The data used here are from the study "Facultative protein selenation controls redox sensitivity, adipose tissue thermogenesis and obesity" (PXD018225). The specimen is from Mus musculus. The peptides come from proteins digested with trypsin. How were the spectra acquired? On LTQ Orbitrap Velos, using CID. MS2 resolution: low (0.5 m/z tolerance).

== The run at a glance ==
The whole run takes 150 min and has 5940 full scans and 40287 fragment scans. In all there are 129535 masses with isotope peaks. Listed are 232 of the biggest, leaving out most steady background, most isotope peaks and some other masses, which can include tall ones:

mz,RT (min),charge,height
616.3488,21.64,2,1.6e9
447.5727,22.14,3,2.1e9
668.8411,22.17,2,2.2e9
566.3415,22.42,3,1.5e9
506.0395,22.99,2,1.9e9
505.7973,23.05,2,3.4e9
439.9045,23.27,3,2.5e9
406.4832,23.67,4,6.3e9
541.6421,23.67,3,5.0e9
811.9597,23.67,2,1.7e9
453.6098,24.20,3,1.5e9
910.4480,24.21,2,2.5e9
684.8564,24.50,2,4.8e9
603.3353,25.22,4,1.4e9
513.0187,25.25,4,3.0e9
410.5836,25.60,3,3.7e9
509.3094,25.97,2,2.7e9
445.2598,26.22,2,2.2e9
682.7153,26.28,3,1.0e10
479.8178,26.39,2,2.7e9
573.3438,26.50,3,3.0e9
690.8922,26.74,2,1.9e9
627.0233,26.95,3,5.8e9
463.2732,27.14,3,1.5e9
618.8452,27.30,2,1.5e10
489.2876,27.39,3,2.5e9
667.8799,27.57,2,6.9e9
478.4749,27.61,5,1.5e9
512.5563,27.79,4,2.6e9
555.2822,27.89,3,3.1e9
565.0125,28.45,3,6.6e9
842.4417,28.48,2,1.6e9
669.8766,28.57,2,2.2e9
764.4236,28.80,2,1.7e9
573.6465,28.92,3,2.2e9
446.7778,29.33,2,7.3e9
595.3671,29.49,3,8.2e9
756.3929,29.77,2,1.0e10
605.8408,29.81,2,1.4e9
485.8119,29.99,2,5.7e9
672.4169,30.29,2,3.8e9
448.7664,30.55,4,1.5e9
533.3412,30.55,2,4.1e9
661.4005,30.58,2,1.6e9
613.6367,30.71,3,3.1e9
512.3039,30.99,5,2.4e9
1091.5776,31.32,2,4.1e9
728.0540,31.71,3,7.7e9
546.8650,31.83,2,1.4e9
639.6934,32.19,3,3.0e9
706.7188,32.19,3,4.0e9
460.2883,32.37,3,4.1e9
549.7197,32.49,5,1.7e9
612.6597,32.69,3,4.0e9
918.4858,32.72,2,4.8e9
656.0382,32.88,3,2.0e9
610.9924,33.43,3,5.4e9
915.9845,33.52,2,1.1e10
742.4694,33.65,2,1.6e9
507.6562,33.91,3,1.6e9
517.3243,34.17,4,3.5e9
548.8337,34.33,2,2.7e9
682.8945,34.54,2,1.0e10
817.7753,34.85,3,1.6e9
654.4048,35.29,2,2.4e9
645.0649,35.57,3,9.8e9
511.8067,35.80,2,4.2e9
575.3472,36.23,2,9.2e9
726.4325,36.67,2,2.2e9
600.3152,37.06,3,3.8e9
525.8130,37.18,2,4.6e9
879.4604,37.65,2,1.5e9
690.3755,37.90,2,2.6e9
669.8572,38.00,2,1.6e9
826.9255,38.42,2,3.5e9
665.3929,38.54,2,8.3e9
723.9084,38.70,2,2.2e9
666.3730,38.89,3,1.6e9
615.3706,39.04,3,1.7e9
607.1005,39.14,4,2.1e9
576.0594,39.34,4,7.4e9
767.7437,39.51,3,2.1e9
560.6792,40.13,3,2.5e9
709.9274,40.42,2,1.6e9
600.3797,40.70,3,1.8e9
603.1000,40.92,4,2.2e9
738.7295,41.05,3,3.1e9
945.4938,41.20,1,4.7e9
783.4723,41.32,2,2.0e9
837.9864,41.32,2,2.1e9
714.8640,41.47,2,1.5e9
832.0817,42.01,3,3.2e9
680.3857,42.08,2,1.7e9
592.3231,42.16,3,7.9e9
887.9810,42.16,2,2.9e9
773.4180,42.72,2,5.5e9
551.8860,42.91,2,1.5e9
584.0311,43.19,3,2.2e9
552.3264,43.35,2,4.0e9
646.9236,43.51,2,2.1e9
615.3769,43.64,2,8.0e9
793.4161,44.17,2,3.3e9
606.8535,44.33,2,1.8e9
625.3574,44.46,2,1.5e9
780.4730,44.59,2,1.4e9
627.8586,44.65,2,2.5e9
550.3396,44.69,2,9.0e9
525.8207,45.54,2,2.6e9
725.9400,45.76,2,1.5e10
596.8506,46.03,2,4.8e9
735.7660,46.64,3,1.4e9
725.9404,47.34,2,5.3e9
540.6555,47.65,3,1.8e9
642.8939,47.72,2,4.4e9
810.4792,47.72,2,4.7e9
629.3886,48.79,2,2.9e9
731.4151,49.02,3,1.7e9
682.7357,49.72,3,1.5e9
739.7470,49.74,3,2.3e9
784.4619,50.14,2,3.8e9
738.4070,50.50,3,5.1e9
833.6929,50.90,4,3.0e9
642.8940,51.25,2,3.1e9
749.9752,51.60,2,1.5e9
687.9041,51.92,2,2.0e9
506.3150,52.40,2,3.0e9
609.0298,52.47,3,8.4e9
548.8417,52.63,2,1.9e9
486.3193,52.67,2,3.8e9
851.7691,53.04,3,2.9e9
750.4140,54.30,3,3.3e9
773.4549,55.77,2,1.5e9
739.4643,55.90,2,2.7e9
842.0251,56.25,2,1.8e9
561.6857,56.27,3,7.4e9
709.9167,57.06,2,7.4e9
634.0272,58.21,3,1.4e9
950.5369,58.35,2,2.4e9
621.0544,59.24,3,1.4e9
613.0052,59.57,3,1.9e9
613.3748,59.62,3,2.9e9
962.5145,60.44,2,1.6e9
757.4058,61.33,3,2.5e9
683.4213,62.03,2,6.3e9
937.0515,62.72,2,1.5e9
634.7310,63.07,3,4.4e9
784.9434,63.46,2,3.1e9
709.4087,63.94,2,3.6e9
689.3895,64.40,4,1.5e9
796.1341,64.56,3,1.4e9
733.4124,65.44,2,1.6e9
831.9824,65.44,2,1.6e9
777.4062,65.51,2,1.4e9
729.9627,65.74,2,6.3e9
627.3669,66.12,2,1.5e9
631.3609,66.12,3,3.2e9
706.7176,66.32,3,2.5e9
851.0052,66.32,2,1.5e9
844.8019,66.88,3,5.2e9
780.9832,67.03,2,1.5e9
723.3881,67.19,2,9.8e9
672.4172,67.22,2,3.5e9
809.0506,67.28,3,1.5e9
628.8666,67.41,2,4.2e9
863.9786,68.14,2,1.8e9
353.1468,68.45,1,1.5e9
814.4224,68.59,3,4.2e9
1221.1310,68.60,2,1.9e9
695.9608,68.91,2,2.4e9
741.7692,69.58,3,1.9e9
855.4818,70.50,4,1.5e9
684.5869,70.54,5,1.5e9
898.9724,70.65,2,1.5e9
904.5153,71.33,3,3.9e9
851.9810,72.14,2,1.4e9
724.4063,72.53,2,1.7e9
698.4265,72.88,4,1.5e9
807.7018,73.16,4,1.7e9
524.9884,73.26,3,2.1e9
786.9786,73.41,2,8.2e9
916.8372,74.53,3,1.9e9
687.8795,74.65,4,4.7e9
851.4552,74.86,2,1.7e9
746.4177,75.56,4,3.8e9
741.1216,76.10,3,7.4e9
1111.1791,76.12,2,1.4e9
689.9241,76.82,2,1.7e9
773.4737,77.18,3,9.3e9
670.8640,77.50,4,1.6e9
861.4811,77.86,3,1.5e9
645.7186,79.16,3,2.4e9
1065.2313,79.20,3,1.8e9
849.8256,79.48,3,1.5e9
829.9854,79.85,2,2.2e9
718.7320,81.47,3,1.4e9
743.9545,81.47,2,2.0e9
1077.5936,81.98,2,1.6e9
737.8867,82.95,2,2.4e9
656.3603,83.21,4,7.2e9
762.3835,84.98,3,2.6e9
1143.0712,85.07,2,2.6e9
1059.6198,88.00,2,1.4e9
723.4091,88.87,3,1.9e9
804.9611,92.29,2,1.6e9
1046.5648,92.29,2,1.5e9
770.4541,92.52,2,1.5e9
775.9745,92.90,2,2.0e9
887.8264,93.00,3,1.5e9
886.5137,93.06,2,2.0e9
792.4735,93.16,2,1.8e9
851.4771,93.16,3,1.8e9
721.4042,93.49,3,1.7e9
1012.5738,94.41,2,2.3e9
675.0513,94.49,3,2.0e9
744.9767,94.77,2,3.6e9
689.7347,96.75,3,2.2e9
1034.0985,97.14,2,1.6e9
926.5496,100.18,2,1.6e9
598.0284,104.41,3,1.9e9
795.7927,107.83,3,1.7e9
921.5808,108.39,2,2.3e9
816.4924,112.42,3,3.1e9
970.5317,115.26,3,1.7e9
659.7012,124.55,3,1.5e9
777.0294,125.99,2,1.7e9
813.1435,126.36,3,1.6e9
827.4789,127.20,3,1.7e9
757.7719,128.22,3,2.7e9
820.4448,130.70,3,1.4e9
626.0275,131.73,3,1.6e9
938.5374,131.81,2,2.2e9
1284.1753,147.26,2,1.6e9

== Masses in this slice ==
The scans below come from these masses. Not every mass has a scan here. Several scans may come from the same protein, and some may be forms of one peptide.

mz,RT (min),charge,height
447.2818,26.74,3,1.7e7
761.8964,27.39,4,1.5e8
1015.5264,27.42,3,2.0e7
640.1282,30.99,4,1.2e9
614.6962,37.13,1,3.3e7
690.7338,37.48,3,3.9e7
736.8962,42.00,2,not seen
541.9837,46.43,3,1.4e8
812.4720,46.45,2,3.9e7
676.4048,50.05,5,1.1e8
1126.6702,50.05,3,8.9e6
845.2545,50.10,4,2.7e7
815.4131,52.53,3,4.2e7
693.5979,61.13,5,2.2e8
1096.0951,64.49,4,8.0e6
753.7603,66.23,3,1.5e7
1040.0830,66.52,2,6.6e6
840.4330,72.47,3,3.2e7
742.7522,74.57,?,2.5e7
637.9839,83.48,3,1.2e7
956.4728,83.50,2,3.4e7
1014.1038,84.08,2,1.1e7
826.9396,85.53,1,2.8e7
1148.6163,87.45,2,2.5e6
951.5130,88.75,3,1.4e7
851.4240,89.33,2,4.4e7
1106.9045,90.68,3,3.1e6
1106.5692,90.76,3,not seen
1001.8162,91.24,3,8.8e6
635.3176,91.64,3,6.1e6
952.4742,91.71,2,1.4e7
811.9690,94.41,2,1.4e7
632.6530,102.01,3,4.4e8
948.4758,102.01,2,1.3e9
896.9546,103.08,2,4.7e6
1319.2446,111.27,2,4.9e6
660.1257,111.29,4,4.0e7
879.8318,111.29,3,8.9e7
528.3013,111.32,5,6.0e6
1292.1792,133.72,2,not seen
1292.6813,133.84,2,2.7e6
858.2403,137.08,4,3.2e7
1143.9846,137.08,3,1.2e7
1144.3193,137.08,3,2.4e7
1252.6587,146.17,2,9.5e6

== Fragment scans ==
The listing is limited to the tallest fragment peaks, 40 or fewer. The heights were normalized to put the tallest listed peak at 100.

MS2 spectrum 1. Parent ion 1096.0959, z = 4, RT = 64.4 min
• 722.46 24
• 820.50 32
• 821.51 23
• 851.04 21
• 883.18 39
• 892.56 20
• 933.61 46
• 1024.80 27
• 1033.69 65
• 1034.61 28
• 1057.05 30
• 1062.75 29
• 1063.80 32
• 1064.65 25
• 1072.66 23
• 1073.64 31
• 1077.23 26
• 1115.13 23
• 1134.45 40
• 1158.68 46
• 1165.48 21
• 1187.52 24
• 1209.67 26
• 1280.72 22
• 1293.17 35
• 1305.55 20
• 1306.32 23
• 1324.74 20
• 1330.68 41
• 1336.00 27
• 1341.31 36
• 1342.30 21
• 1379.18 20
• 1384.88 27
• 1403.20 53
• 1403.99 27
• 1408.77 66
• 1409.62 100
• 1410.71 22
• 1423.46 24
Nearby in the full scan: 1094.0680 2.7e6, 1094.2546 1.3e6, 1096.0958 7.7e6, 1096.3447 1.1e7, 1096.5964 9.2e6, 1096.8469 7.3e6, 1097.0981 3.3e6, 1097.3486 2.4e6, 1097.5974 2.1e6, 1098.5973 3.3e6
Likeliest peptide: [TMT6plex]-YLSEVASGENK[TMT6plex]QTTVSNSQQAYQEAFEISK[TMT6plex]K[TMT6plex] (near certain)
Source protein: 14-3-3 protein beta/alpha (Ywhab, Q9CQV8)
Assignments:
722.46	b4
820.50	y3
851.04	y10++
883.18	b12++
892.56	b6
933.61	y4
1024.80	b15-H2O++
1033.69	b15++
1062.75	y5
1077.23	b16++
1115.13	y15++
1134.45	b17++
1158.68	y16++
1165.48	b9
1209.67	y6
1280.72	y7
1305.55	b20++
1330.68	y30+++
1341.31	b21++
1409.62	y8
1410.71	y8 M+1

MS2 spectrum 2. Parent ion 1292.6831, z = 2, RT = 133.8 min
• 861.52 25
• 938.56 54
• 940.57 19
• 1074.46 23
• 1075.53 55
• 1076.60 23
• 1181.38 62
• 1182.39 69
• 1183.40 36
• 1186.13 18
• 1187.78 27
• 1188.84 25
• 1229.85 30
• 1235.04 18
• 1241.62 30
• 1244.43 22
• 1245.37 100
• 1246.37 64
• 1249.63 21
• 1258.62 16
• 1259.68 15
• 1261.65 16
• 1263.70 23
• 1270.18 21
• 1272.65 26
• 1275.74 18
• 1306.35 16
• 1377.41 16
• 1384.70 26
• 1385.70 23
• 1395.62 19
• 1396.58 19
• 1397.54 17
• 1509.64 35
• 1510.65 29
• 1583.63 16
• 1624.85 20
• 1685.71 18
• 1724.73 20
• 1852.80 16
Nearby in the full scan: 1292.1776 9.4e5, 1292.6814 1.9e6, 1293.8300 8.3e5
Likeliest peptide: [TMT6plex]-FILQEVDITLPENSTWYER via the M+2 peak (long shot) / [TMT6plex]-FILQ[Deamidated]EVDITLPENSTWYER via the M+1 peak (long shot) / [TMT6plex]-FILQEVDITLPEN[Deamidated]STWYER via the M+1 peak (long shot)
Source protein: Glutaredoxin-like protein C5orf63 homolog (Q9CWB7), if the peptide is right
Assignments, assuming the first:
1074.46	b7
1181.38	y9
1187.78	b8
1188.84	b8 M+1
1384.70	b10-NH3
1385.70	b10-NH3 M+1
1395.62	y11
1396.58	y11 M+1
1724.73	b13-NH3

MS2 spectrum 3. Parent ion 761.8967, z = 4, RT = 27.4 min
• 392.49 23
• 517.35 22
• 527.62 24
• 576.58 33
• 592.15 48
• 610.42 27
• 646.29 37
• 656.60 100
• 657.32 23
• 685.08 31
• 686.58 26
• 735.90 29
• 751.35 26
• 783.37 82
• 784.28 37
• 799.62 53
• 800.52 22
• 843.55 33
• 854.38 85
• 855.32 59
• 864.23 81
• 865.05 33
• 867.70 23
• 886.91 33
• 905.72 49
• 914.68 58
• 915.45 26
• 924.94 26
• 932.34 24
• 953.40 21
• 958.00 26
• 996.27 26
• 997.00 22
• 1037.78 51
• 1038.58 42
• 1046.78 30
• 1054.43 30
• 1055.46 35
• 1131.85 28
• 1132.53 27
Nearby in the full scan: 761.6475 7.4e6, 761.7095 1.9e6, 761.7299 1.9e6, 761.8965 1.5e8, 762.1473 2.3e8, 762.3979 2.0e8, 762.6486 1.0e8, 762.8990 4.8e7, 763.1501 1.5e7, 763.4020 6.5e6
Likeliest peptide: [TMT6plex]-RPLTTSPSLEGTQETYTVAHEENVR (near certain)
Source protein: MAPK regulated corepressor interacting protein 2 (Mcrip2, Q9CQB2)
Assignments:
392.49	y6++
517.35	y4
592.15	b9++
646.29	y5
656.60	b10++
685.08	b11++
735.90	b12++
783.37	y6
784.28	y6 M+1
799.62	b13++
843.55	b21+++
854.38	y7
855.32	y7 M+1
864.23	b14++
867.70	y15++
914.68	b15++
932.34	y16++
953.40	y8
996.27	b16++
1046.78	b17++
1054.43	y9
1131.85	b19++

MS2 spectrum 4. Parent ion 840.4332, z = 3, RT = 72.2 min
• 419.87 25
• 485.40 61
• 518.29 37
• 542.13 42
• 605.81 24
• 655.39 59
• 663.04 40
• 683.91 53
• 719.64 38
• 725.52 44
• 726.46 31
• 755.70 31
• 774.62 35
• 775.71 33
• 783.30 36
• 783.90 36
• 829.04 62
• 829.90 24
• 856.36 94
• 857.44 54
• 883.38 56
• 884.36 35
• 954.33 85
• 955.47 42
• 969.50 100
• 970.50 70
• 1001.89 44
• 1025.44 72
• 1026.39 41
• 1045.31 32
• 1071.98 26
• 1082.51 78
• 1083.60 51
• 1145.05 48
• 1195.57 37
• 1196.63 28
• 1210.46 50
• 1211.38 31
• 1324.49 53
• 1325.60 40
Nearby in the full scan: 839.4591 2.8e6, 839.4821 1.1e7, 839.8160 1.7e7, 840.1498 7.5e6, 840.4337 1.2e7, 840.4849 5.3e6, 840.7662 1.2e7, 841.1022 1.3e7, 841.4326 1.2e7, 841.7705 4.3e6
Likeliest peptide: [TMT6plex]-C[Nethylmaleimide]SPTLLLLNGQAAC[Nethylmaleimide]HSAQGR (near certain)
Source protein: Coatomer subunit epsilon (Cope, O89079)
Assignments:
419.87	b5-H2O++
518.29	y5
605.81	y11++
655.39	y6
663.04	y12++
683.91	b10++
719.64	y13++
783.30	b12++
856.36	b5
857.44	b5 M+1
883.38	y7
884.36	y7 M+1
954.33	y8
955.47	y8 M+1
969.50	b6
970.50	b6 M+1
1001.89	b15++
1025.44	y9
1026.39	y9 M+1
1045.31	b16++
1071.98	b17-NH3++ or b17-H2O++
1082.51	b7
1083.60	b7 M+1
1145.05	b18++
1195.57	b8
1196.63	b8 M+1
1210.46	y11
1211.38	y11 M+1
1324.49	y12
1325.60	y12 M+1

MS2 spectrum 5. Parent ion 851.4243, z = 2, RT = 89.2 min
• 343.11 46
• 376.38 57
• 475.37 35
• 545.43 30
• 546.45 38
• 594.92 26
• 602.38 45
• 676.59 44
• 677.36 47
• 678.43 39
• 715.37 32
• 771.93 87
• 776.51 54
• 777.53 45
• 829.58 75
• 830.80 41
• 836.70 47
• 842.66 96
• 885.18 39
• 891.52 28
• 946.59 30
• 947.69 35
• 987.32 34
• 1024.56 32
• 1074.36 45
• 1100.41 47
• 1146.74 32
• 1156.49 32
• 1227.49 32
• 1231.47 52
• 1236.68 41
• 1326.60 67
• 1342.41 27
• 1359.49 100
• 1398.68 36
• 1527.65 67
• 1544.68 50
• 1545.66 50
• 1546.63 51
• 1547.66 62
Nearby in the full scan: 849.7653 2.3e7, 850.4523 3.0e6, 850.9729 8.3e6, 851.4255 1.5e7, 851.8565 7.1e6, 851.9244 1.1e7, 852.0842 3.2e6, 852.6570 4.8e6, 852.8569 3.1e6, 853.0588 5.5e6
Likeliest peptide: [TMT6plex]-LQMLNC[Nethylmaleimide]C[Nethylmaleimide]IER (near certain)
Source protein: Rab3 GTPase-activating protein catalytic subunit (Rab3gap1, Q80UJ7)
Assignments:
343.11	b1
602.38	b3
715.37	b4
842.66	p-H2O++
987.32	y6
1100.41	y7
1231.47	y8
1342.41	y9-NH3
1359.49	y9
1398.68	b8
1527.65	b9

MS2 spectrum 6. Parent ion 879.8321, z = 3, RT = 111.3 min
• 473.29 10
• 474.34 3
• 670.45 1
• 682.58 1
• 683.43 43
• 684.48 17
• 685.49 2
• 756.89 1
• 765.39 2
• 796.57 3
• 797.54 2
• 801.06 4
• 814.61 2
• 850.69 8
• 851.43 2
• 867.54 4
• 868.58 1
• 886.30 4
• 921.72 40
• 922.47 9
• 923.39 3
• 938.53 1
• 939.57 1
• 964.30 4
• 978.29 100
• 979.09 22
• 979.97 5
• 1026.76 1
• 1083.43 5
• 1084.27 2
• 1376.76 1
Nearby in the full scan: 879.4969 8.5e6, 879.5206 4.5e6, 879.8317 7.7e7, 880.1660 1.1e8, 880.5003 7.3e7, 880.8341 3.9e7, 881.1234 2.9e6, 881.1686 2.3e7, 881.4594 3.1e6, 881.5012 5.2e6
Likeliest peptide: [TMT6plex]-RGTDEC[Nethylmaleimide]AIESIAVAAIPIPK[TMT6plex] (very likely)
Source protein: Dipeptidyl peptidase 1 (Ctsc, P97821)
Assignments:
473.29	y2
474.34	y2 M+1
683.43	y4
684.48	y4 M+1
796.57	y5
797.54	y5 M+1
801.06	b12++
850.69	b13++
867.54	y6
868.58	y6 M+1
886.30	b14++
921.72	b15++
978.29	b16++
1083.43	b18++

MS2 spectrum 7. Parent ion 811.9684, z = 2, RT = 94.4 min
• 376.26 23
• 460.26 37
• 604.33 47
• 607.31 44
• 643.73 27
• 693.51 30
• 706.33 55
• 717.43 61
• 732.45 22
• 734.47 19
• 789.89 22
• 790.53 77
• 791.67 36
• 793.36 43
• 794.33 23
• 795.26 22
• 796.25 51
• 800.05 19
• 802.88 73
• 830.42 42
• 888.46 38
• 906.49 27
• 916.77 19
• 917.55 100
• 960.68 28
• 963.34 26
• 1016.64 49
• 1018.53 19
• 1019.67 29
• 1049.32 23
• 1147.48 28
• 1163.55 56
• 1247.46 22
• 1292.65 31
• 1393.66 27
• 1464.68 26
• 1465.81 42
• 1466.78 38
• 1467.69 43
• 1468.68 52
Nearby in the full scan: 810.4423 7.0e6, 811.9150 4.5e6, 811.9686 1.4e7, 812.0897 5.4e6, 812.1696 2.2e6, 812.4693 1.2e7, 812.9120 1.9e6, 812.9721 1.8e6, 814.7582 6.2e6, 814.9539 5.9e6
Likeliest peptide: [TMT6plex]-TEFVSLLC[Nethylmaleimide]K[TMT6plex] (near certain)
Source protein: Unconventional myosin-If (Myo1f, P70248)
Assignments:
376.26	y1
460.26	b2
604.33	y2
607.31	b3
706.33	b4
717.43	y3
793.36	b5
794.33	b5 M+1
802.88	p-H2O++
830.42	y4
888.46	b6-H2O
906.49	b6
917.55	y5
1016.64	y6
1019.67	b7
1163.55	y7
1247.46	b8
1292.65	y8

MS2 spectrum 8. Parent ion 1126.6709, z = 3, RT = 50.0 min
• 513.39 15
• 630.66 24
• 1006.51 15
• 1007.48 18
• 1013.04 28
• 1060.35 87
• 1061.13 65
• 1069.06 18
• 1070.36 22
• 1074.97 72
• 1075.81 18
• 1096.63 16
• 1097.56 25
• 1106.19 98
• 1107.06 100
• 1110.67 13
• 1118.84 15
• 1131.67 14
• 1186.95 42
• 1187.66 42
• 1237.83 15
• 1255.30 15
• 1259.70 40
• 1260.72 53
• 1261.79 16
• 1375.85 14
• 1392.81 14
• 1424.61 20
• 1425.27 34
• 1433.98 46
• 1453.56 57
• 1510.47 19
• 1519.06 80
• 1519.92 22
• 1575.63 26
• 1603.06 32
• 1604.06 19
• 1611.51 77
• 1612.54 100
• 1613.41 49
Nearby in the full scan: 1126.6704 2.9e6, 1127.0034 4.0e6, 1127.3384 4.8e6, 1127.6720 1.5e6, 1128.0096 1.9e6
Likeliest peptide: [TMT6plex]-IMGPNYTPGK[TMT6plex]K[TMT6plex]EDLYLK[TMT6plex]PIQR (very likely)
Source protein: Elongation factor 2 (Eef2, P58252)
Assignments:
513.39	y4
630.66	y8++
1006.51	b7
1060.35	b13++
1069.06	b20+++
1186.95	y14++
1259.70	y8
1375.85	y17++
1424.61	y18++ or b17-H2O++

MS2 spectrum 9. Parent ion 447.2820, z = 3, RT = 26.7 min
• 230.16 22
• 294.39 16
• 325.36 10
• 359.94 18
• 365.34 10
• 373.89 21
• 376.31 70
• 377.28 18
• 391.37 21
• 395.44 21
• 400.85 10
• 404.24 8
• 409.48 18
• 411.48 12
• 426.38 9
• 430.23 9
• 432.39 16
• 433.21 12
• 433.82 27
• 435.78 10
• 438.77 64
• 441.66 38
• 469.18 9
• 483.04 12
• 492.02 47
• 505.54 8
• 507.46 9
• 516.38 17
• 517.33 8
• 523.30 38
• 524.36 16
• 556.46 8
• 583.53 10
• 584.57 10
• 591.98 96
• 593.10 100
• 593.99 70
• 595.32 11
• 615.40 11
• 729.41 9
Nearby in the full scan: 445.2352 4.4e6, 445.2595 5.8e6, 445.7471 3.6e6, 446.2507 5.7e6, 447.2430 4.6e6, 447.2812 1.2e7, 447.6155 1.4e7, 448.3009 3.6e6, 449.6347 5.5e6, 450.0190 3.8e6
Likeliest peptide: [TMT6plex]-RFVNAFK[TMT6plex] (very likely)
Source protein: Glycoprotein-N-acetylgalactosamine 3-beta-galactosyltransferase 1 (C1galt1, Q9JJ06)
Assignments:
373.89	b4++
376.31	y1
377.28	y1 M+1
404.24	y5++
409.48	b5++
441.66	p-H2O+++
483.04	b6++
516.38	b2-NH3
517.33	b2-NH3 M+1
523.30	y2
524.36	y2 M+1
615.40	b3-NH3

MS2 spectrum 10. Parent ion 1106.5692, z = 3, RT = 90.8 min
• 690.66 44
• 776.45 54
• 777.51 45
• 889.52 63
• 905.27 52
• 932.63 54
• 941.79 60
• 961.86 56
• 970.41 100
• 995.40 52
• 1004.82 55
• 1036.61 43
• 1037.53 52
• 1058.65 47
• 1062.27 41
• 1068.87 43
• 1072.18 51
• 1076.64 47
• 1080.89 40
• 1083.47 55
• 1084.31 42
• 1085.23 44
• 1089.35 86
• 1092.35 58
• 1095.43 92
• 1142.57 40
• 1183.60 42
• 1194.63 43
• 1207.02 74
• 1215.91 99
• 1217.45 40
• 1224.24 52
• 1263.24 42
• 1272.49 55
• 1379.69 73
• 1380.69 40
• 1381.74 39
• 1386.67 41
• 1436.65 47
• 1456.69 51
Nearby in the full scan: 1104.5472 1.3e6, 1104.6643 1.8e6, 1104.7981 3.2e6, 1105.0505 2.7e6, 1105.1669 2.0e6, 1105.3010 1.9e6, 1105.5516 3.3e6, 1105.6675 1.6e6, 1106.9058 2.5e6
Likeliest peptide: [TMT6plex]-HTGPGILSMANAGPNTNGSQFFIC[Nethylmaleimide]TAK[TMT6plex] (very likely)
Source protein: Peptidyl-prolyl cis-trans isomerase A (Ppia, P17742)
Assignments:
776.45	y4
889.52	y5
941.79	y14++
970.41	y15++
1036.61	y6
1183.60	y7
1194.63	b10
1207.02	y20++
1379.69	b12
1380.69	b12 M+1
1436.65	b13 or b25++

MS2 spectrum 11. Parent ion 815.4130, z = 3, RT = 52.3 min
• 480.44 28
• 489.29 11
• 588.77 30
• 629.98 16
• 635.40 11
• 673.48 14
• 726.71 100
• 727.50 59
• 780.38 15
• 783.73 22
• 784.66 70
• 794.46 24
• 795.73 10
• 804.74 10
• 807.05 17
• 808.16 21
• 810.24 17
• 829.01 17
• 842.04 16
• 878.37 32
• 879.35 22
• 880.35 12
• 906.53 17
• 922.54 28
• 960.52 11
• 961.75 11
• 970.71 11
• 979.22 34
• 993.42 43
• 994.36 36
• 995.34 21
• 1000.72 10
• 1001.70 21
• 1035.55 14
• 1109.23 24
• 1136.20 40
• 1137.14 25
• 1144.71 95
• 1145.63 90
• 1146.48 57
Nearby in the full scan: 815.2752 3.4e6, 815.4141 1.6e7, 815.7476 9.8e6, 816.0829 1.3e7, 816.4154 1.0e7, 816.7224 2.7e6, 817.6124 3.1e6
Likeliest peptide: [TMT6plex]-FEEQDDFESEK[TMT6plex]LWQR (very likely)
Source protein: Oxysterol-binding protein-related protein 8 (Osbpl8, B9EJ86)
Assignments:
480.44	y5++
489.29	y3
588.77	y7++
635.40	b3 or b8++
726.71	y9++
878.37	b5
879.35	b5 M+1
993.42	b6

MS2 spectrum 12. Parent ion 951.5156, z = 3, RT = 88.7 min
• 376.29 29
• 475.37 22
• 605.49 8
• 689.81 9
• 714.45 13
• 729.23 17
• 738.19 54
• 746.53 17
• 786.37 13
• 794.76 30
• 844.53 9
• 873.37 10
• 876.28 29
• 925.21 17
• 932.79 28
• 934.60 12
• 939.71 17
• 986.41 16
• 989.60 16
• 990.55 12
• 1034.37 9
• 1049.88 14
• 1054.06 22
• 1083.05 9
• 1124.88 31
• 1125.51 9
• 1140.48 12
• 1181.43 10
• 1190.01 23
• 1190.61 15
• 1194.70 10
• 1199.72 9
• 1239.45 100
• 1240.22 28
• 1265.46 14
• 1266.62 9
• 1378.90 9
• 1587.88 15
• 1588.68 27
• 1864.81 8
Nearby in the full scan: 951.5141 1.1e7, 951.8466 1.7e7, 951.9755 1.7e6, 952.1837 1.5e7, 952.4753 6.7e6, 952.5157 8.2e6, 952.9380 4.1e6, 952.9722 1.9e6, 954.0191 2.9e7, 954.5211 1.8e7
Likeliest peptide: [TMT6plex]-EEIIGNGEQQFIYIENGDVVK[TMT6plex] (very likely)
Source protein: Endoribonuclease LACTB2 (Lactb2, Q99KR3)
Assignments:
376.29	y1
475.37	y2
689.81	y10++
714.45	b4
738.19	b11++
746.53	y5
794.76	b12++
876.28	b13++
932.79	b14++
989.60	y7
990.55	y7 M+1
1054.06	b16++
1140.48	b18++
1190.01	b19++
1199.72	b9
1239.45	b20++
1378.90	y10
1587.88	b12

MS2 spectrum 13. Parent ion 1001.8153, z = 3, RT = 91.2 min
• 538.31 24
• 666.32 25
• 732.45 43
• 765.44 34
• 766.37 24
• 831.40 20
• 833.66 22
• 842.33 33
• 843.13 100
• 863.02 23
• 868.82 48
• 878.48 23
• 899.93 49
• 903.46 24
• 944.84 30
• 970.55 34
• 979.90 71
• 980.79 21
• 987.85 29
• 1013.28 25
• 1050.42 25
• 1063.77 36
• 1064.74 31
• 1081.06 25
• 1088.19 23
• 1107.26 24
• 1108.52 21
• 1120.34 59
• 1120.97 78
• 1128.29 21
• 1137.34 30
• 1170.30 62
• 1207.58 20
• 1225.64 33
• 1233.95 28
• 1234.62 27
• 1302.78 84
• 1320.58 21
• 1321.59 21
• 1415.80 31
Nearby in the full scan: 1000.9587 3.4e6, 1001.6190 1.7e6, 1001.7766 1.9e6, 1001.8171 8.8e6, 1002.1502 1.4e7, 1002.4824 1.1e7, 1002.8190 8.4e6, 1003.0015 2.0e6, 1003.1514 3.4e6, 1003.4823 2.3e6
Likeliest peptide: [Acetyl]-MNLHQVLTGAVNPGDHC[Nethylmaleimide]FAVGSVGEQR (very likely)
Source protein: DmX-like protein 1 (Dmxl1, Q6PNC0)
Assignments:
538.31	b4
666.32	b5
732.45	y7
765.44	b6 or y13++
831.40	y8
842.33	y15++
868.82	y24+++
878.48	b7
1013.28	y19++
1063.77	y20++
1120.34	y21++
1233.95	y23++
1320.58	b12
1321.59	b12 M+1

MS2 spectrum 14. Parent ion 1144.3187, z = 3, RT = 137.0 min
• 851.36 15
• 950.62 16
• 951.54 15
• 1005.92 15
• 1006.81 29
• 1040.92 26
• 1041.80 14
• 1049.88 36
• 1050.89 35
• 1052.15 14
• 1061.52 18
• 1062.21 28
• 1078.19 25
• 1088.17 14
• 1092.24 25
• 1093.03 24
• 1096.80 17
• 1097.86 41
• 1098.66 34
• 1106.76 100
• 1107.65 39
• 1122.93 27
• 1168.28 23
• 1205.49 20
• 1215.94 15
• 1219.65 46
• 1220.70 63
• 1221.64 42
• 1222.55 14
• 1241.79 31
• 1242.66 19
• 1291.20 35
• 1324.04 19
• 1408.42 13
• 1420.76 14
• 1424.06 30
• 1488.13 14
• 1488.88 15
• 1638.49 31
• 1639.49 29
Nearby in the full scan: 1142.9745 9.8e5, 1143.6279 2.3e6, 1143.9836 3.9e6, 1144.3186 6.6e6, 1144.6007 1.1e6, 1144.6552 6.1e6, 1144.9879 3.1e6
Likeliest peptide: [TMT6plex]-NLESLYFSN[Deamidated]NK[TMT6plex]LESLPTAVFSLQK[TMT6plex] (long shot) / [TMT6plex]-NLESLYFSNN[Deamidated]K[TMT6plex]LESLPTAVFSLQK[TMT6plex] (long shot) / [TMT6plex]-NLESLYFSNNK[TMT6plex]LESLPTAVFSLQK[TMT6plex] via the M+1 peak (long shot)
Source protein: Volume-regulated anion channel subunit LRRC8D (Lrrc8d, Q8BGR2), if the peptide is right
Assignments, assuming the first:
851.36	y5
950.62	y6
1006.81	b13++
1049.88	b14++
1097.86	b15-H2O++
1106.76	b15++
1168.28	y17++
1205.49	b17++
1219.65	y9
1241.79	y18++
1291.20	b19++
1488.13	y22++

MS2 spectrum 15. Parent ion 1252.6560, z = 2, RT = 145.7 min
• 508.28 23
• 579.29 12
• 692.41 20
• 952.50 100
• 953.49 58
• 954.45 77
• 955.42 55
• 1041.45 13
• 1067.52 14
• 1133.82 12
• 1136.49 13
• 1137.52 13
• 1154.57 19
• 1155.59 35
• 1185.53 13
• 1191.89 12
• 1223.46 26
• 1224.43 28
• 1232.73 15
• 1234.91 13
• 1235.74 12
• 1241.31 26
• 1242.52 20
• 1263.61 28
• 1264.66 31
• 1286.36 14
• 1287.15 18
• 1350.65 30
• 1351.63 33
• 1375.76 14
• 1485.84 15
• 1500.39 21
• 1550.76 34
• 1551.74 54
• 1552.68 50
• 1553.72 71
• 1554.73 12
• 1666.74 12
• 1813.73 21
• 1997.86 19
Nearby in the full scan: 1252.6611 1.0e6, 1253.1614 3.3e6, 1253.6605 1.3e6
Likeliest peptide: [TMT6plex]-YDAIFDSLSPVDGFLSGDK[TMT6plex] (near certain)
Source protein: Epidermal growth factor receptor substrate 15 (Eps15, P42567)
Assignments:
508.28	b2
579.29	b3
692.41	b4
952.50	y7
953.49	y7 M+1
954.45	b6
955.42	b6 M+1
1041.45	b7
1067.52	y8
1136.49	b8-H2O
1137.52	b8-NH3
1154.57	b8
1263.61	y10
1350.65	y11
1550.76	y13

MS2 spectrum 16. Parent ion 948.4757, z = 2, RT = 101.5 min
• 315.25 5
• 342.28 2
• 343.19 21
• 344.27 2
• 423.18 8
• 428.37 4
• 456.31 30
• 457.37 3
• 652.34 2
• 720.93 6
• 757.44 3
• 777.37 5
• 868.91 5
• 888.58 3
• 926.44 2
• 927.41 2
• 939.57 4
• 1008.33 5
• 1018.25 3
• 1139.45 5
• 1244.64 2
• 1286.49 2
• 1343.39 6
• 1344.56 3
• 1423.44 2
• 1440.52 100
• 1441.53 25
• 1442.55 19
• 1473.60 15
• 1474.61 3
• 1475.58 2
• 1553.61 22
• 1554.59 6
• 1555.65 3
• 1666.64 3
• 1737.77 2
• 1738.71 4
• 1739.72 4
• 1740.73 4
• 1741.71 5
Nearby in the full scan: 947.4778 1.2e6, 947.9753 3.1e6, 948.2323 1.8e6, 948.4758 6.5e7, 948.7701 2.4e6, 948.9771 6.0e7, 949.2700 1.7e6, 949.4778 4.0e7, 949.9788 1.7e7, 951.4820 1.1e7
Likeliest peptide: [TMT6plex]-IIPGFMC[Nethylmaleimide]QGGDFTR (near certain)
Source protein: Peptidyl-prolyl cis-trans isomerase A (Ppia, P17742)
Assignments:
315.25	a1
343.19	b1
423.18	y3
428.37	a2
456.31	b2
457.37	b2 M+1
652.34	y6
720.93	y12++
757.44	b5
777.37	y13++
888.58	b6
939.57	p-H2O++
1008.33	y8
1139.45	y9
1244.64	b8
1286.49	y10
1343.39	y11
1344.56	y11 M+1
1423.44	y12-NH3
1440.52	y12
1441.53	y12 M+1
1473.60	b11
1474.61	b11 M+1
1553.61	y13
1554.59	y13 M+1

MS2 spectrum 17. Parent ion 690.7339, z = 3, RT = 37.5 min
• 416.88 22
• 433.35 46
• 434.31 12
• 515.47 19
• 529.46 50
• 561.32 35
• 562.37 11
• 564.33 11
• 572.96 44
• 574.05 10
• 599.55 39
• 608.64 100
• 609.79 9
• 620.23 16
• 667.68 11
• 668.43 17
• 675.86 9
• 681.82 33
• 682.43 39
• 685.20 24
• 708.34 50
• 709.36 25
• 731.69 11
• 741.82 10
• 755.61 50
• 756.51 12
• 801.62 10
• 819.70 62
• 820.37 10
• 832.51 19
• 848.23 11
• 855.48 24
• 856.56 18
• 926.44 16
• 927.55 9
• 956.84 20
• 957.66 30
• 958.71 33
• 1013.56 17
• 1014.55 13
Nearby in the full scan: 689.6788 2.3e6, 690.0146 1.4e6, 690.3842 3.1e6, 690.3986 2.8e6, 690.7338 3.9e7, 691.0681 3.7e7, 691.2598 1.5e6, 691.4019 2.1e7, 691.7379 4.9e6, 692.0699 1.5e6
Likeliest peptide: [TMT6plex]-K[TMT6plex]MNPQSAFFQGK[TMT6plex] (near certain)
Source protein: Sterol carrier protein 2 (Scp2, P32020)
Assignments:
416.88	b3++
433.35	y2
434.31	y2 M+1
529.46	b5++
561.32	y3
562.37	y3 M+1
572.96	b6++
599.55	b7-H2O++
608.64	b7++
681.82	b8++
708.34	y4
709.36	y4 M+1
755.61	b9++
819.70	b10++
832.51	b3
848.23	b11++
855.48	y5
926.44	y6
927.55	y6 M+1
1013.56	y7
1014.55	y7 M+1

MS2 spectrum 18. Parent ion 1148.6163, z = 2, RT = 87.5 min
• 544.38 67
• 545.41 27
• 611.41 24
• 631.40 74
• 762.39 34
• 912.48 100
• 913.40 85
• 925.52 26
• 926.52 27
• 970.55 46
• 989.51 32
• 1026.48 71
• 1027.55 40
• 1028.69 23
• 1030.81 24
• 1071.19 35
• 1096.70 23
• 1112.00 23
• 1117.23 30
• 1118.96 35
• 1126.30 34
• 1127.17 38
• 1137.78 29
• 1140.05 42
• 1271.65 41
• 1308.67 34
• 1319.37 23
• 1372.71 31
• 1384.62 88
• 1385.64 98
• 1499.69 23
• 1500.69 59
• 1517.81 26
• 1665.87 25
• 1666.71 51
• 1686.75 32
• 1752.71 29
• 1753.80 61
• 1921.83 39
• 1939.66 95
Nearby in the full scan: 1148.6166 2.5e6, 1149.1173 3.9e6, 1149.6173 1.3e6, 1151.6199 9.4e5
Likeliest peptide: [TMT6plex]-GAPGVSVDMNITYMSPAK[TMT6plex] (near certain)
Source protein: Acyl-coenzyme A thioesterase 13 (Acot13, Q9CQR4)
Assignments:
544.38	y3
545.41	y3 M+1
611.41	b5
631.40	y4
762.39	y5
912.48	b8
925.52	y6
1026.48	y7
1027.55	y7 M+1
1140.05	p-H2O++
1384.62	y10
1499.69	y11
1517.81	b13-NH3
1665.87	b14
1752.71	b15

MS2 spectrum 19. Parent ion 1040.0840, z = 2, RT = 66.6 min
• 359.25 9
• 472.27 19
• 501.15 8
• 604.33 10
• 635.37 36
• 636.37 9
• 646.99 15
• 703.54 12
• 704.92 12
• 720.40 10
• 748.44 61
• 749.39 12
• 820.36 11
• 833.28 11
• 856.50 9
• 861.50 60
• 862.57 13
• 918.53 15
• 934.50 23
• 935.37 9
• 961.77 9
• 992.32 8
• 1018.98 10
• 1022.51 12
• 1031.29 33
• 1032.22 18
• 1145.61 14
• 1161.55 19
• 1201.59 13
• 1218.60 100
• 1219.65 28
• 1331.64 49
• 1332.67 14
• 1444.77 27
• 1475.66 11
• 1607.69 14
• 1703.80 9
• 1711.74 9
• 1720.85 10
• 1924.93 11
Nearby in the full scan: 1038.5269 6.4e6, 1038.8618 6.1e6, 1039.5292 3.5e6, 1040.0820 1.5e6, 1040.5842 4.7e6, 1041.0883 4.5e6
Likeliest peptide: [TMT6plex]-ELYLIGNLNSENNK[TMT6plex] (near certain)
Source protein: Volume-regulated anion channel subunit LRRC8D (Lrrc8d, Q8BGR2)
Assignments:
359.25	b1 or y1-NH3
472.27	b2
604.33	y3
635.37	b3
636.37	b3 M+1
720.40	a4
748.44	b4
749.39	b4 M+1
820.36	y5
861.50	b5
862.57	b5 M+1
918.53	b6
934.50	y6
935.37	y6 M+1
1031.29	p-H2O++
1145.61	b8
1161.55	y8
1201.59	y9-NH3
1218.60	y9
1219.65	y9 M+1
1331.64	y10
1332.67	y10 M+1
1444.77	y11
1475.66	b11
1607.69	y12
1703.80	b13
1720.85	y13

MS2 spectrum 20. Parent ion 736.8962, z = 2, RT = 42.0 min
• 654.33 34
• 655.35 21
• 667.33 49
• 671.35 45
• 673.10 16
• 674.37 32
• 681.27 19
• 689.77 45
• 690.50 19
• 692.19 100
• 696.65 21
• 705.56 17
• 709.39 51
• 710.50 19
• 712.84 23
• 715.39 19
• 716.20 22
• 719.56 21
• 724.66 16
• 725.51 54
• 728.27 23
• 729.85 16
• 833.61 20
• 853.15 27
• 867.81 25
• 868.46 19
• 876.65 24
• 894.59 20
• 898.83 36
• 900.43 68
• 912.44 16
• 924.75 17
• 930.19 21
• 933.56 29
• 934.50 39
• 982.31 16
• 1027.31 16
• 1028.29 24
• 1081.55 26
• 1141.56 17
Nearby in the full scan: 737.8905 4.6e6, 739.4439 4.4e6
Likeliest peptide: [TMT6plex]-TNPDAATQNRR (very likely)
Source protein: Gamma-aminobutyric acid type B receptor subunit 2 (Gabbr2, Q80T41)
Assignments:
674.37	y5
900.43	b7
1028.29	y9 or b8

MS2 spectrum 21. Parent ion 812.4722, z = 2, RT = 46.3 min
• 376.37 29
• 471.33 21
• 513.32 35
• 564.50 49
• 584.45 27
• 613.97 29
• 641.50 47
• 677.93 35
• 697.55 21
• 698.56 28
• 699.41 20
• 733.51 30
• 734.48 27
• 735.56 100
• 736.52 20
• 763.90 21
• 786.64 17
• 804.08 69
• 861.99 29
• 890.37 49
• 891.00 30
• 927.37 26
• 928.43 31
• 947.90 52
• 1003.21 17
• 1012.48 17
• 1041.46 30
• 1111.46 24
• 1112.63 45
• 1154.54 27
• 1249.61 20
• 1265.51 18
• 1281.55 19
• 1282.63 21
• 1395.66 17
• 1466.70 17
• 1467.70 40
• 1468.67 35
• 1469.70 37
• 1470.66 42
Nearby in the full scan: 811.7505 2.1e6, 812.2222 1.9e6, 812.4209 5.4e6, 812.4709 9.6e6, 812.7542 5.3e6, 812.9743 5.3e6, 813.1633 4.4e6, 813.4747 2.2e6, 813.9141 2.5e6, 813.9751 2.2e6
Likeliest peptide: [TMT6plex]-LQLLC[Nethylmaleimide]GEHK[TMT6plex] (near certain)
Source protein: Metaxin-1 (Mtx1, P47802)
Assignments:
376.37	y1
471.33	b2
513.32	y2
584.45	b3
641.50	y8++
697.55	b4
927.37	y5
1111.46	b7
1281.55	y8

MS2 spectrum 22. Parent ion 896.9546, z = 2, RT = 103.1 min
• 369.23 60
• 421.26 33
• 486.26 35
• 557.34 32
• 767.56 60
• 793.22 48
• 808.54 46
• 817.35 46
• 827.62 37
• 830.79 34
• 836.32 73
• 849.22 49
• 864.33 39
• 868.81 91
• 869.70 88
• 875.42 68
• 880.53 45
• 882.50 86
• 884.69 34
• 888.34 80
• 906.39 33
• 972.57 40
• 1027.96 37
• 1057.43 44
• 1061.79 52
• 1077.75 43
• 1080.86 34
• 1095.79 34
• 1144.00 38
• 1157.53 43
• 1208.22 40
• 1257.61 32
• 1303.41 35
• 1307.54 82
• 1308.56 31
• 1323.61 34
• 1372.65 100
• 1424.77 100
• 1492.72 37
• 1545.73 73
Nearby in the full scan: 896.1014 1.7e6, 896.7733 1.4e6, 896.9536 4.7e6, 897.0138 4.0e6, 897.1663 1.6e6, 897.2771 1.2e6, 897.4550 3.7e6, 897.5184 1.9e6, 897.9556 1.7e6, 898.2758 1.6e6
Likeliest peptide: [TMT6plex]-AANPGC[Nethylmaleimide]FLEDFVR (very likely)
Source protein: Rab3 GTPase-activating protein catalytic subunit (Rab3gap1, Q80UJ7)
Assignments:
421.26	y3
486.26	b3
888.34	p-H2O++
1257.61	b9
1307.54	y10
1308.56	y10 M+1
1372.65	b10
1492.72	y12

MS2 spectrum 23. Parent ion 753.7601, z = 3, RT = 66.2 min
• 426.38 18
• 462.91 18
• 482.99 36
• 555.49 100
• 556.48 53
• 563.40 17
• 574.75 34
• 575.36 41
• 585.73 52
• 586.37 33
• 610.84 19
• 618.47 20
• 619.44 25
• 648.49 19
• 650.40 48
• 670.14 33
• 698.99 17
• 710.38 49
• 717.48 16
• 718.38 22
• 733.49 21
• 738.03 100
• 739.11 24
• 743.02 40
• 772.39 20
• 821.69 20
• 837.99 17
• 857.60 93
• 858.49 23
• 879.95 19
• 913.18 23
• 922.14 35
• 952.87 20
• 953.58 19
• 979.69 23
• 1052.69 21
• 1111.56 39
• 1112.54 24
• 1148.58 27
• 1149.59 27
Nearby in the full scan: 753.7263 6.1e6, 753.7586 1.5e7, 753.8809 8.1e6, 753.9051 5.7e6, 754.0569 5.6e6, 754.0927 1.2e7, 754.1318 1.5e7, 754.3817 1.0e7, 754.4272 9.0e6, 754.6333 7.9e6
Likeliest peptide: [TMT6plex]-LHGQEGLFPGNYVEK[TMT6plex]I (very likely)
Source protein: Unconventional myosin-If (Myo1f, P70248)
Assignments:
426.38	b6++
482.99	b7++
574.75	y8++
618.47	y3
648.49	y9++
710.38	b15+++
717.48	y4
733.49	y11++
772.39	b12++
821.69	b13++
1111.56	b8
1112.54	b8 M+1
1148.58	y8

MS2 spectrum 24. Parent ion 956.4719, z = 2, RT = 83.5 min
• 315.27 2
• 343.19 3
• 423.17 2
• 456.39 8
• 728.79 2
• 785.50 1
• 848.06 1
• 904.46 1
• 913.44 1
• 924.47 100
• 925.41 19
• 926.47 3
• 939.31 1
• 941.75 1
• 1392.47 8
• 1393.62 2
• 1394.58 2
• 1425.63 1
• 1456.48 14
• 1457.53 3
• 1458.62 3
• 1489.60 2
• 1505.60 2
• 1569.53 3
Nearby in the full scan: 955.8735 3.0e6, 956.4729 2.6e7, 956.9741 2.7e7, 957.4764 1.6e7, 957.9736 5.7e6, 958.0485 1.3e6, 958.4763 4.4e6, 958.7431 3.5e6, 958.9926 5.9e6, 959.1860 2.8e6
Against scan 16, this peptide measures about 15.99 Da heavier. Shared peaks include that scan's b1, b2 and y3. Shifted by that mass: scan 16's b6 to 904.46, b11 to 1489.60, y12 to 1456.48, y13 to 1569.53.
Likeliest peptide: [TMT6plex]-IIPGFM[Oxidation]C[Nethylmaleimide]QGGDFTR (very likely)
Source protein: Peptidyl-prolyl cis-trans isomerase A (Ppia, P17742)
Assignments:
315.27	a1
343.19	b1
423.17	y3
456.39	b2
904.46	b6
1456.48	y12
1457.53	y12 M+1
1489.60	b11
1569.53	y13

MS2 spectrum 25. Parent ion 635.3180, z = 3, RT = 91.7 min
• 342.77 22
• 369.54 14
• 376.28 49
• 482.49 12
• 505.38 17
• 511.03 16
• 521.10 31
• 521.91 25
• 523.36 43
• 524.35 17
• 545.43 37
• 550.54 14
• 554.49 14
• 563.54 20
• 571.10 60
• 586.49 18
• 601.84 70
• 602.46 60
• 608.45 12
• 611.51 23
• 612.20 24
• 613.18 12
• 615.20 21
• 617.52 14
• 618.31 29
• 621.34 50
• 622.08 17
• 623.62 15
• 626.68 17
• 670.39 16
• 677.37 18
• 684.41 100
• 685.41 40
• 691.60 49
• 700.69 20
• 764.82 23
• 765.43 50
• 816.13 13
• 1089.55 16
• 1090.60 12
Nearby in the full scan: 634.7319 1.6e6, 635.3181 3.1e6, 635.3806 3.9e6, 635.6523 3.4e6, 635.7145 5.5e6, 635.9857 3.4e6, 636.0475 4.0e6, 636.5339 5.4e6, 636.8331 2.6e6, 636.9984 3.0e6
Likeliest peptide: [TMT6plex]-GSDPFASDC[Nethylmaleimide]FFK[TMT6plex] (very likely)
Source protein: Epidermal growth factor receptor substrate 15 (Eps15, P42567)
Assignments:
376.28	y1
505.38	y2-H2O
523.36	y2
524.35	y2 M+1
586.49	y7++ or b4
670.39	y3
691.60	b10++
764.82	b11++

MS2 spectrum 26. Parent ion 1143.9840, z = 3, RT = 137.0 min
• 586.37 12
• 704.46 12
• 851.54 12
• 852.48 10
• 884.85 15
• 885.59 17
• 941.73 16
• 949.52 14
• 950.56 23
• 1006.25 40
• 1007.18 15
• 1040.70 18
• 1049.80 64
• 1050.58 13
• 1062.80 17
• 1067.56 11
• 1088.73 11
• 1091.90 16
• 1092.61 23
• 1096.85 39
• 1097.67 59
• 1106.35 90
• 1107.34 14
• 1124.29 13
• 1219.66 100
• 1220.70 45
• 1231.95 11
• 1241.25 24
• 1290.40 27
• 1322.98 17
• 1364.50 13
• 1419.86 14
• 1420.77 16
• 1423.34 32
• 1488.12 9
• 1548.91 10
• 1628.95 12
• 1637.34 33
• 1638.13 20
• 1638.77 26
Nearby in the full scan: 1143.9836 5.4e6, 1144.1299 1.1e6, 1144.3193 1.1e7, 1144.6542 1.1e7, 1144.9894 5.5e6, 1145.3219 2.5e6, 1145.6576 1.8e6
Likeliest peptide: [TMT6plex]-NLESLYFSNNK[TMT6plex]LESLPTAVFSLQK[TMT6plex] (near certain)
Source protein: Volume-regulated anion channel subunit LRRC8D (Lrrc8d, Q8BGR2)
Assignments:
586.37	b3
704.46	y4
851.54	y5
884.85	b11++
941.73	b12++
949.52	b6
950.56	y6
1006.25	b13++
1040.70	b14-H2O++
1049.80	b14++
1067.56	y15++
1096.85	b7 or b15-H2O++
1106.35	b15++
1124.29	y16++
1219.66	y9
1220.70	y9 M+1
1290.40	b19++
1322.98	y19++
1419.86	y11
1548.91	y12

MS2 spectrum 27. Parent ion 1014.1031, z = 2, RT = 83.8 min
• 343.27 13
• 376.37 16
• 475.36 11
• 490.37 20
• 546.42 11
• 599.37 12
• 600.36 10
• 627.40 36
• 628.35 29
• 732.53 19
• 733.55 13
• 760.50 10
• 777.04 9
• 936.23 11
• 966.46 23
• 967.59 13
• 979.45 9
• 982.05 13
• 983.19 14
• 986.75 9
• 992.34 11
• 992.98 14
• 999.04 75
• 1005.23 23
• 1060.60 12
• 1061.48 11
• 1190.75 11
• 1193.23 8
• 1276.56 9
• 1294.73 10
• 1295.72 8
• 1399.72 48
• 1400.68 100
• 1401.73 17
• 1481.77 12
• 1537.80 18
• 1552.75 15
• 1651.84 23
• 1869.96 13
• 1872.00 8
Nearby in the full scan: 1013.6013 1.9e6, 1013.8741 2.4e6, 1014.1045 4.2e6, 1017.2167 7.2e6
Likeliest peptide: [TMT6plex]-LFHPLEQ[Deamidated]SIWAVK[TMT6plex] (toss-up) / [TMT6plex]-LFHPLEQSIWAVK[TMT6plex] via the M+1 peak (long shot)
Source protein: Oxysterol-binding protein-related protein 8 (Osbpl8, B9EJ86)
Assignments, assuming the first:
343.27	b1
376.37	y1
475.36	y2
490.37	b2
546.42	y3
599.37	a3
627.40	b3
732.53	y4
760.50	y11-H2O++
777.04	b11++
966.46	b6
967.59	b6 M+1
1005.23	p-H2O++
1190.75	y8
1400.68	y10
1401.73	y10 M+1
1481.77	b10
1537.80	y11
1552.75	b11
1651.84	b12

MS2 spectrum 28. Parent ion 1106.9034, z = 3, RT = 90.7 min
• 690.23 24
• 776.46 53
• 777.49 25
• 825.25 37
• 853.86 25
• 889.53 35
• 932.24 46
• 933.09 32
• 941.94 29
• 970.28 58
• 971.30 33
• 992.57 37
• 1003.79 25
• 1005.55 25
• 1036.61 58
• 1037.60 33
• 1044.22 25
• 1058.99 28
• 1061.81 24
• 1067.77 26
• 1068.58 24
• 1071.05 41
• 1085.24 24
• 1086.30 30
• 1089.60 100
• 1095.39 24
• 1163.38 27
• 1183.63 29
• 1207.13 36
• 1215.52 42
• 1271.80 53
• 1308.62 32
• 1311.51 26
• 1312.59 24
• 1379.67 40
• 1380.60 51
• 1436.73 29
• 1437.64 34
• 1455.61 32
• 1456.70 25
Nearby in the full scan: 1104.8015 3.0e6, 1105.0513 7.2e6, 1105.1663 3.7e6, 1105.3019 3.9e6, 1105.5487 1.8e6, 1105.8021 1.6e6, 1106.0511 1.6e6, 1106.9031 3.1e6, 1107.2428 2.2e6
Likeliest peptide: [TMT6plex]-HTGPGILSMANAGPNTNGSQFFIC[Nethylmaleimide]TAK[TMT6plex] via the M+1 peak (likely) / [TMT6plex]-HTGPGILSMANAGPNTN[Deamidated]GSQFFIC[Nethylmaleimide]TAK[TMT6plex] (long shot) / [TMT6plex]-HTGPGILSMANAGPN[Deamidated]TNGSQFFIC[Nethylmaleimide]TAK[TMT6plex] (long shot)
Source protein: Peptidyl-prolyl cis-trans isomerase A (Ppia, P17742)
Assignments, assuming the first:
690.23	b12++
776.46	y4
777.49	y4 M+1
889.53	y5
932.24	b17++
941.94	y14++
970.28	y15++
992.57	b8
1003.79	b19++
1005.55	y16++
1036.61	y6
1037.60	y6 M+1
1058.99	b20-H2O++
1163.38	y19++
1183.63	y7
1207.13	y20++
1215.52	b22++
1271.80	b23++
1308.62	b11
1379.67	b12
1436.73	b13
1455.61	y10
1456.70	y10 M+1

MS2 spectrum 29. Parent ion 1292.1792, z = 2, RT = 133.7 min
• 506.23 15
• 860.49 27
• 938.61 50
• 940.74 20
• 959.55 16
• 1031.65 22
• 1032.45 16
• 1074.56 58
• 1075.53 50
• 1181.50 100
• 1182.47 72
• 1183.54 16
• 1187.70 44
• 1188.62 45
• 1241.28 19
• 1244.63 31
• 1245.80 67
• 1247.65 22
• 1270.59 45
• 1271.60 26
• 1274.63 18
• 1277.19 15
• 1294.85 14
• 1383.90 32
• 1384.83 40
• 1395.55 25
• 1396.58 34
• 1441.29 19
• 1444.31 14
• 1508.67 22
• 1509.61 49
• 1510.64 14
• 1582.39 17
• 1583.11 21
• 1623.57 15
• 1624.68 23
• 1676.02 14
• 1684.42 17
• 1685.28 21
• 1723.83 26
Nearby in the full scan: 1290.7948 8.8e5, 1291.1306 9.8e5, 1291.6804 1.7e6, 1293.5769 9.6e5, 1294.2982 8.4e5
Likeliest peptide: [TMT6plex]-FILQEVDITLPENSTWYER via the M+1 peak (very likely)
Source protein: Glutaredoxin-like protein C5orf63 homolog (Q9CWB7)
Assignments:
860.49	b5
959.55	b6
1074.56	b7
1075.53	b7 M+1
1181.50	y9
1182.47	y9 M+1
1187.70	b8
1395.55	y11
1508.67	y12
1723.83	b13-H2O

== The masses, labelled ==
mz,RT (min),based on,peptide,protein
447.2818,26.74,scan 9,[TMT6plex]-RFVNAFK[TMT6plex],C1galt1
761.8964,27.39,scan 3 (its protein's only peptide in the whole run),[TMT6plex]-RPLTTSPSLEGTQETYTVAHEENVR,Mcrip2 (rests on one peptide)
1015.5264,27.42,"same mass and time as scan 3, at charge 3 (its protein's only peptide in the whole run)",[TMT6plex]-RPLTTSPSLEGTQETYTVAHEENVR,Mcrip2 (rests on one peptide)
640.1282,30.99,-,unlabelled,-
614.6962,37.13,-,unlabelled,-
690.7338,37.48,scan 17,[TMT6plex]-K[TMT6plex]MNPQSAFFQGK[TMT6plex],Scp2
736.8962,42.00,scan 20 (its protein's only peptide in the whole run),[TMT6plex]-TNPDAATQNRR,Gabbr2 (rests on one peptide)
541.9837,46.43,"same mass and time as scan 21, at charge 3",[TMT6plex]-LQLLC[Nethylmaleimide]GEHK[TMT6plex],Mtx1
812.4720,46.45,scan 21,[TMT6plex]-LQLLC[Nethylmaleimide]GEHK[TMT6plex],Mtx1
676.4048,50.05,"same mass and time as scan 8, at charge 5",[TMT6plex]-IMGPNYTPGK[TMT6plex]K[TMT6plex]EDLYLK[TMT6plex]PIQR,Eef2
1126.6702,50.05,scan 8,[TMT6plex]-IMGPNYTPGK[TMT6plex]K[TMT6plex]EDLYLK[TMT6plex]PIQR,Eef2
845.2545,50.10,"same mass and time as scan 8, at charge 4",[TMT6plex]-IMGPNYTPGK[TMT6plex]K[TMT6plex]EDLYLK[TMT6plex]PIQR,Eef2
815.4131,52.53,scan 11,[TMT6plex]-FEEQDDFESEK[TMT6plex]LWQR,Osbpl8
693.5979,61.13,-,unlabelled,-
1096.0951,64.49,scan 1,[TMT6plex]-YLSEVASGENK[TMT6plex]QTTVSNSQQAYQEAFEISK[TMT6plex]K[TMT6plex],Ywhab
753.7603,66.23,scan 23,[TMT6plex]-LHGQEGLFPGNYVEK[TMT6plex]I,Myo1f
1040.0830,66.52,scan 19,[TMT6plex]-ELYLIGNLNSENNK[TMT6plex],Lrrc8d
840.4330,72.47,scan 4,[TMT6plex]-C[Nethylmaleimide]SPTLLLLNGQAAC[Nethylmaleimide]HSAQGR,Cope
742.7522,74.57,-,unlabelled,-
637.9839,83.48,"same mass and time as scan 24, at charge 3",[TMT6plex]-IIPGFM[Oxidation]C[Nethylmaleimide]QGGDFTR,Ppia
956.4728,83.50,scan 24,[TMT6plex]-IIPGFM[Oxidation]C[Nethylmaleimide]QGGDFTR,Ppia
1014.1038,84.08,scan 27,[TMT6plex]-LFHPLEQ[Deamidated]SIWAVK[TMT6plex] (uncertain),Osbpl8
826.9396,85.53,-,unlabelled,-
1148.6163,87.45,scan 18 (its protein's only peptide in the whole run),[TMT6plex]-GAPGVSVDMNITYMSPAK[TMT6plex],Acot13 (rests on one peptide)
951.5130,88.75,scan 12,[TMT6plex]-EEIIGNGEQQFIYIENGDVVK[TMT6plex],Lactb2
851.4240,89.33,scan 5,[TMT6plex]-LQMLNC[Nethylmaleimide]C[Nethylmaleimide]IER,Rab3gap1
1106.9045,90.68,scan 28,[TMT6plex]-HTGPGILSMANAGPNTNGSQFFIC[Nethylmaleimide]TAK[TMT6plex] via the M+1 peak (modification uncertain),Ppia
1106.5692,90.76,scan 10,[TMT6plex]-HTGPGILSMANAGPNTNGSQFFIC[Nethylmaleimide]TAK[TMT6plex],Ppia
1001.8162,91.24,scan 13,[Acetyl]-MNLHQVLTGAVNPGDHC[Nethylmaleimide]FAVGSVGEQR,Dmxl1
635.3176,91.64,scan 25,[TMT6plex]-GSDPFASDC[Nethylmaleimide]FFK[TMT6plex],Eps15
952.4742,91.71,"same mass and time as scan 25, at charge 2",[TMT6plex]-GSDPFASDC[Nethylmaleimide]FFK[TMT6plex],Eps15
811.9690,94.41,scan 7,[TMT6plex]-TEFVSLLC[Nethylmaleimide]K[TMT6plex],Myo1f
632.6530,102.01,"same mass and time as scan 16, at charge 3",[TMT6plex]-IIPGFMC[Nethylmaleimide]QGGDFTR,Ppia
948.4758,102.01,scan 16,[TMT6plex]-IIPGFMC[Nethylmaleimide]QGGDFTR,Ppia
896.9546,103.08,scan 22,[TMT6plex]-AANPGC[Nethylmaleimide]FLEDFVR,Rab3gap1
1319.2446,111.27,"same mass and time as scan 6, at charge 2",[TMT6plex]-RGTDEC[Nethylmaleimide]AIESIAVAAIPIPK[TMT6plex],Ctsc
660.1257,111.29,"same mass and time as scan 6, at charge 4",[TMT6plex]-RGTDEC[Nethylmaleimide]AIESIAVAAIPIPK[TMT6plex],Ctsc
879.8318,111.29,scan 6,[TMT6plex]-RGTDEC[Nethylmaleimide]AIESIAVAAIPIPK[TMT6plex],Ctsc
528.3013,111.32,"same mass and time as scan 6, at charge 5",[TMT6plex]-RGTDEC[Nethylmaleimide]AIESIAVAAIPIPK[TMT6plex],Ctsc
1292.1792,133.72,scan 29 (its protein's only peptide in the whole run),[TMT6plex]-FILQEVDITLPENSTWYER via the M+1 peak,Glutaredoxin-like protein C5orf63 homolog (Q9CWB7) (rests on one peptide)
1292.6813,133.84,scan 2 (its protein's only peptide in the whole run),[TMT6plex]-FILQEVDITLPENSTWYER via the M+2 peak (only a guess),"Glutaredoxin-like protein C5orf63 homolog (Q9CWB7), if the peptide is right (rests on one peptide)"
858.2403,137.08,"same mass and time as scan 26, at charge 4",[TMT6plex]-NLESLYFSNNK[TMT6plex]LESLPTAVFSLQK[TMT6plex],Lrrc8d
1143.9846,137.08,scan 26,[TMT6plex]-NLESLYFSNNK[TMT6plex]LESLPTAVFSLQK[TMT6plex],Lrrc8d
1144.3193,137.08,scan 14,[TMT6plex]-NLESLYFSN[Deamidated]NK[TMT6plex]LESLPTAVFSLQK[TMT6plex] (only a guess),"Lrrc8d, if the peptide is right"
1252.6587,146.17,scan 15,[TMT6plex]-YDAIFDSLSPVDGFLSGDK[TMT6plex],Eps15

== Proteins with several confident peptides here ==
- Scans 5 and 22: 2 peptides of Rab3 GTPase-activating protein catalytic subunit (Rab3gap1, Q80UJ7). These scans cover residues 516-525 and 688-700 of its 981 residues.
- Scans 7 and 23: 2 peptides of Unconventional myosin-If (Myo1f, P70248). These scans cover residues 849-857 and 1084-1099 of its 1099 residues.
- Scans 10, 16, 24 and 28: 2 peptides of Peptidyl-prolyl cis-trans isomerase A (Ppia, P17742). These scans cover residues 56-69 and 92-118 of its 164 residues.
- Scans 11 and 27: 2 peptides of Oxysterol-binding protein-related protein 8 (Osbpl8, B9EJ86). These scans cover residues 212-224 and 675-689 of its 889 residues.
- Scans 15 and 25: 2 peptides of Epidermal growth factor receptor substrate 15 (Eps15, P42567). These scans cover residues 132-150 and 649-660 of its 897 residues.
- Scans 19 and 26: 2 peptides of Volume-regulated anion channel subunit LRRC8D (Lrrc8d, Q8BGR2). These scans cover residues 565-578 and 708-731 of its 859 residues. Scan 14 may belong here too.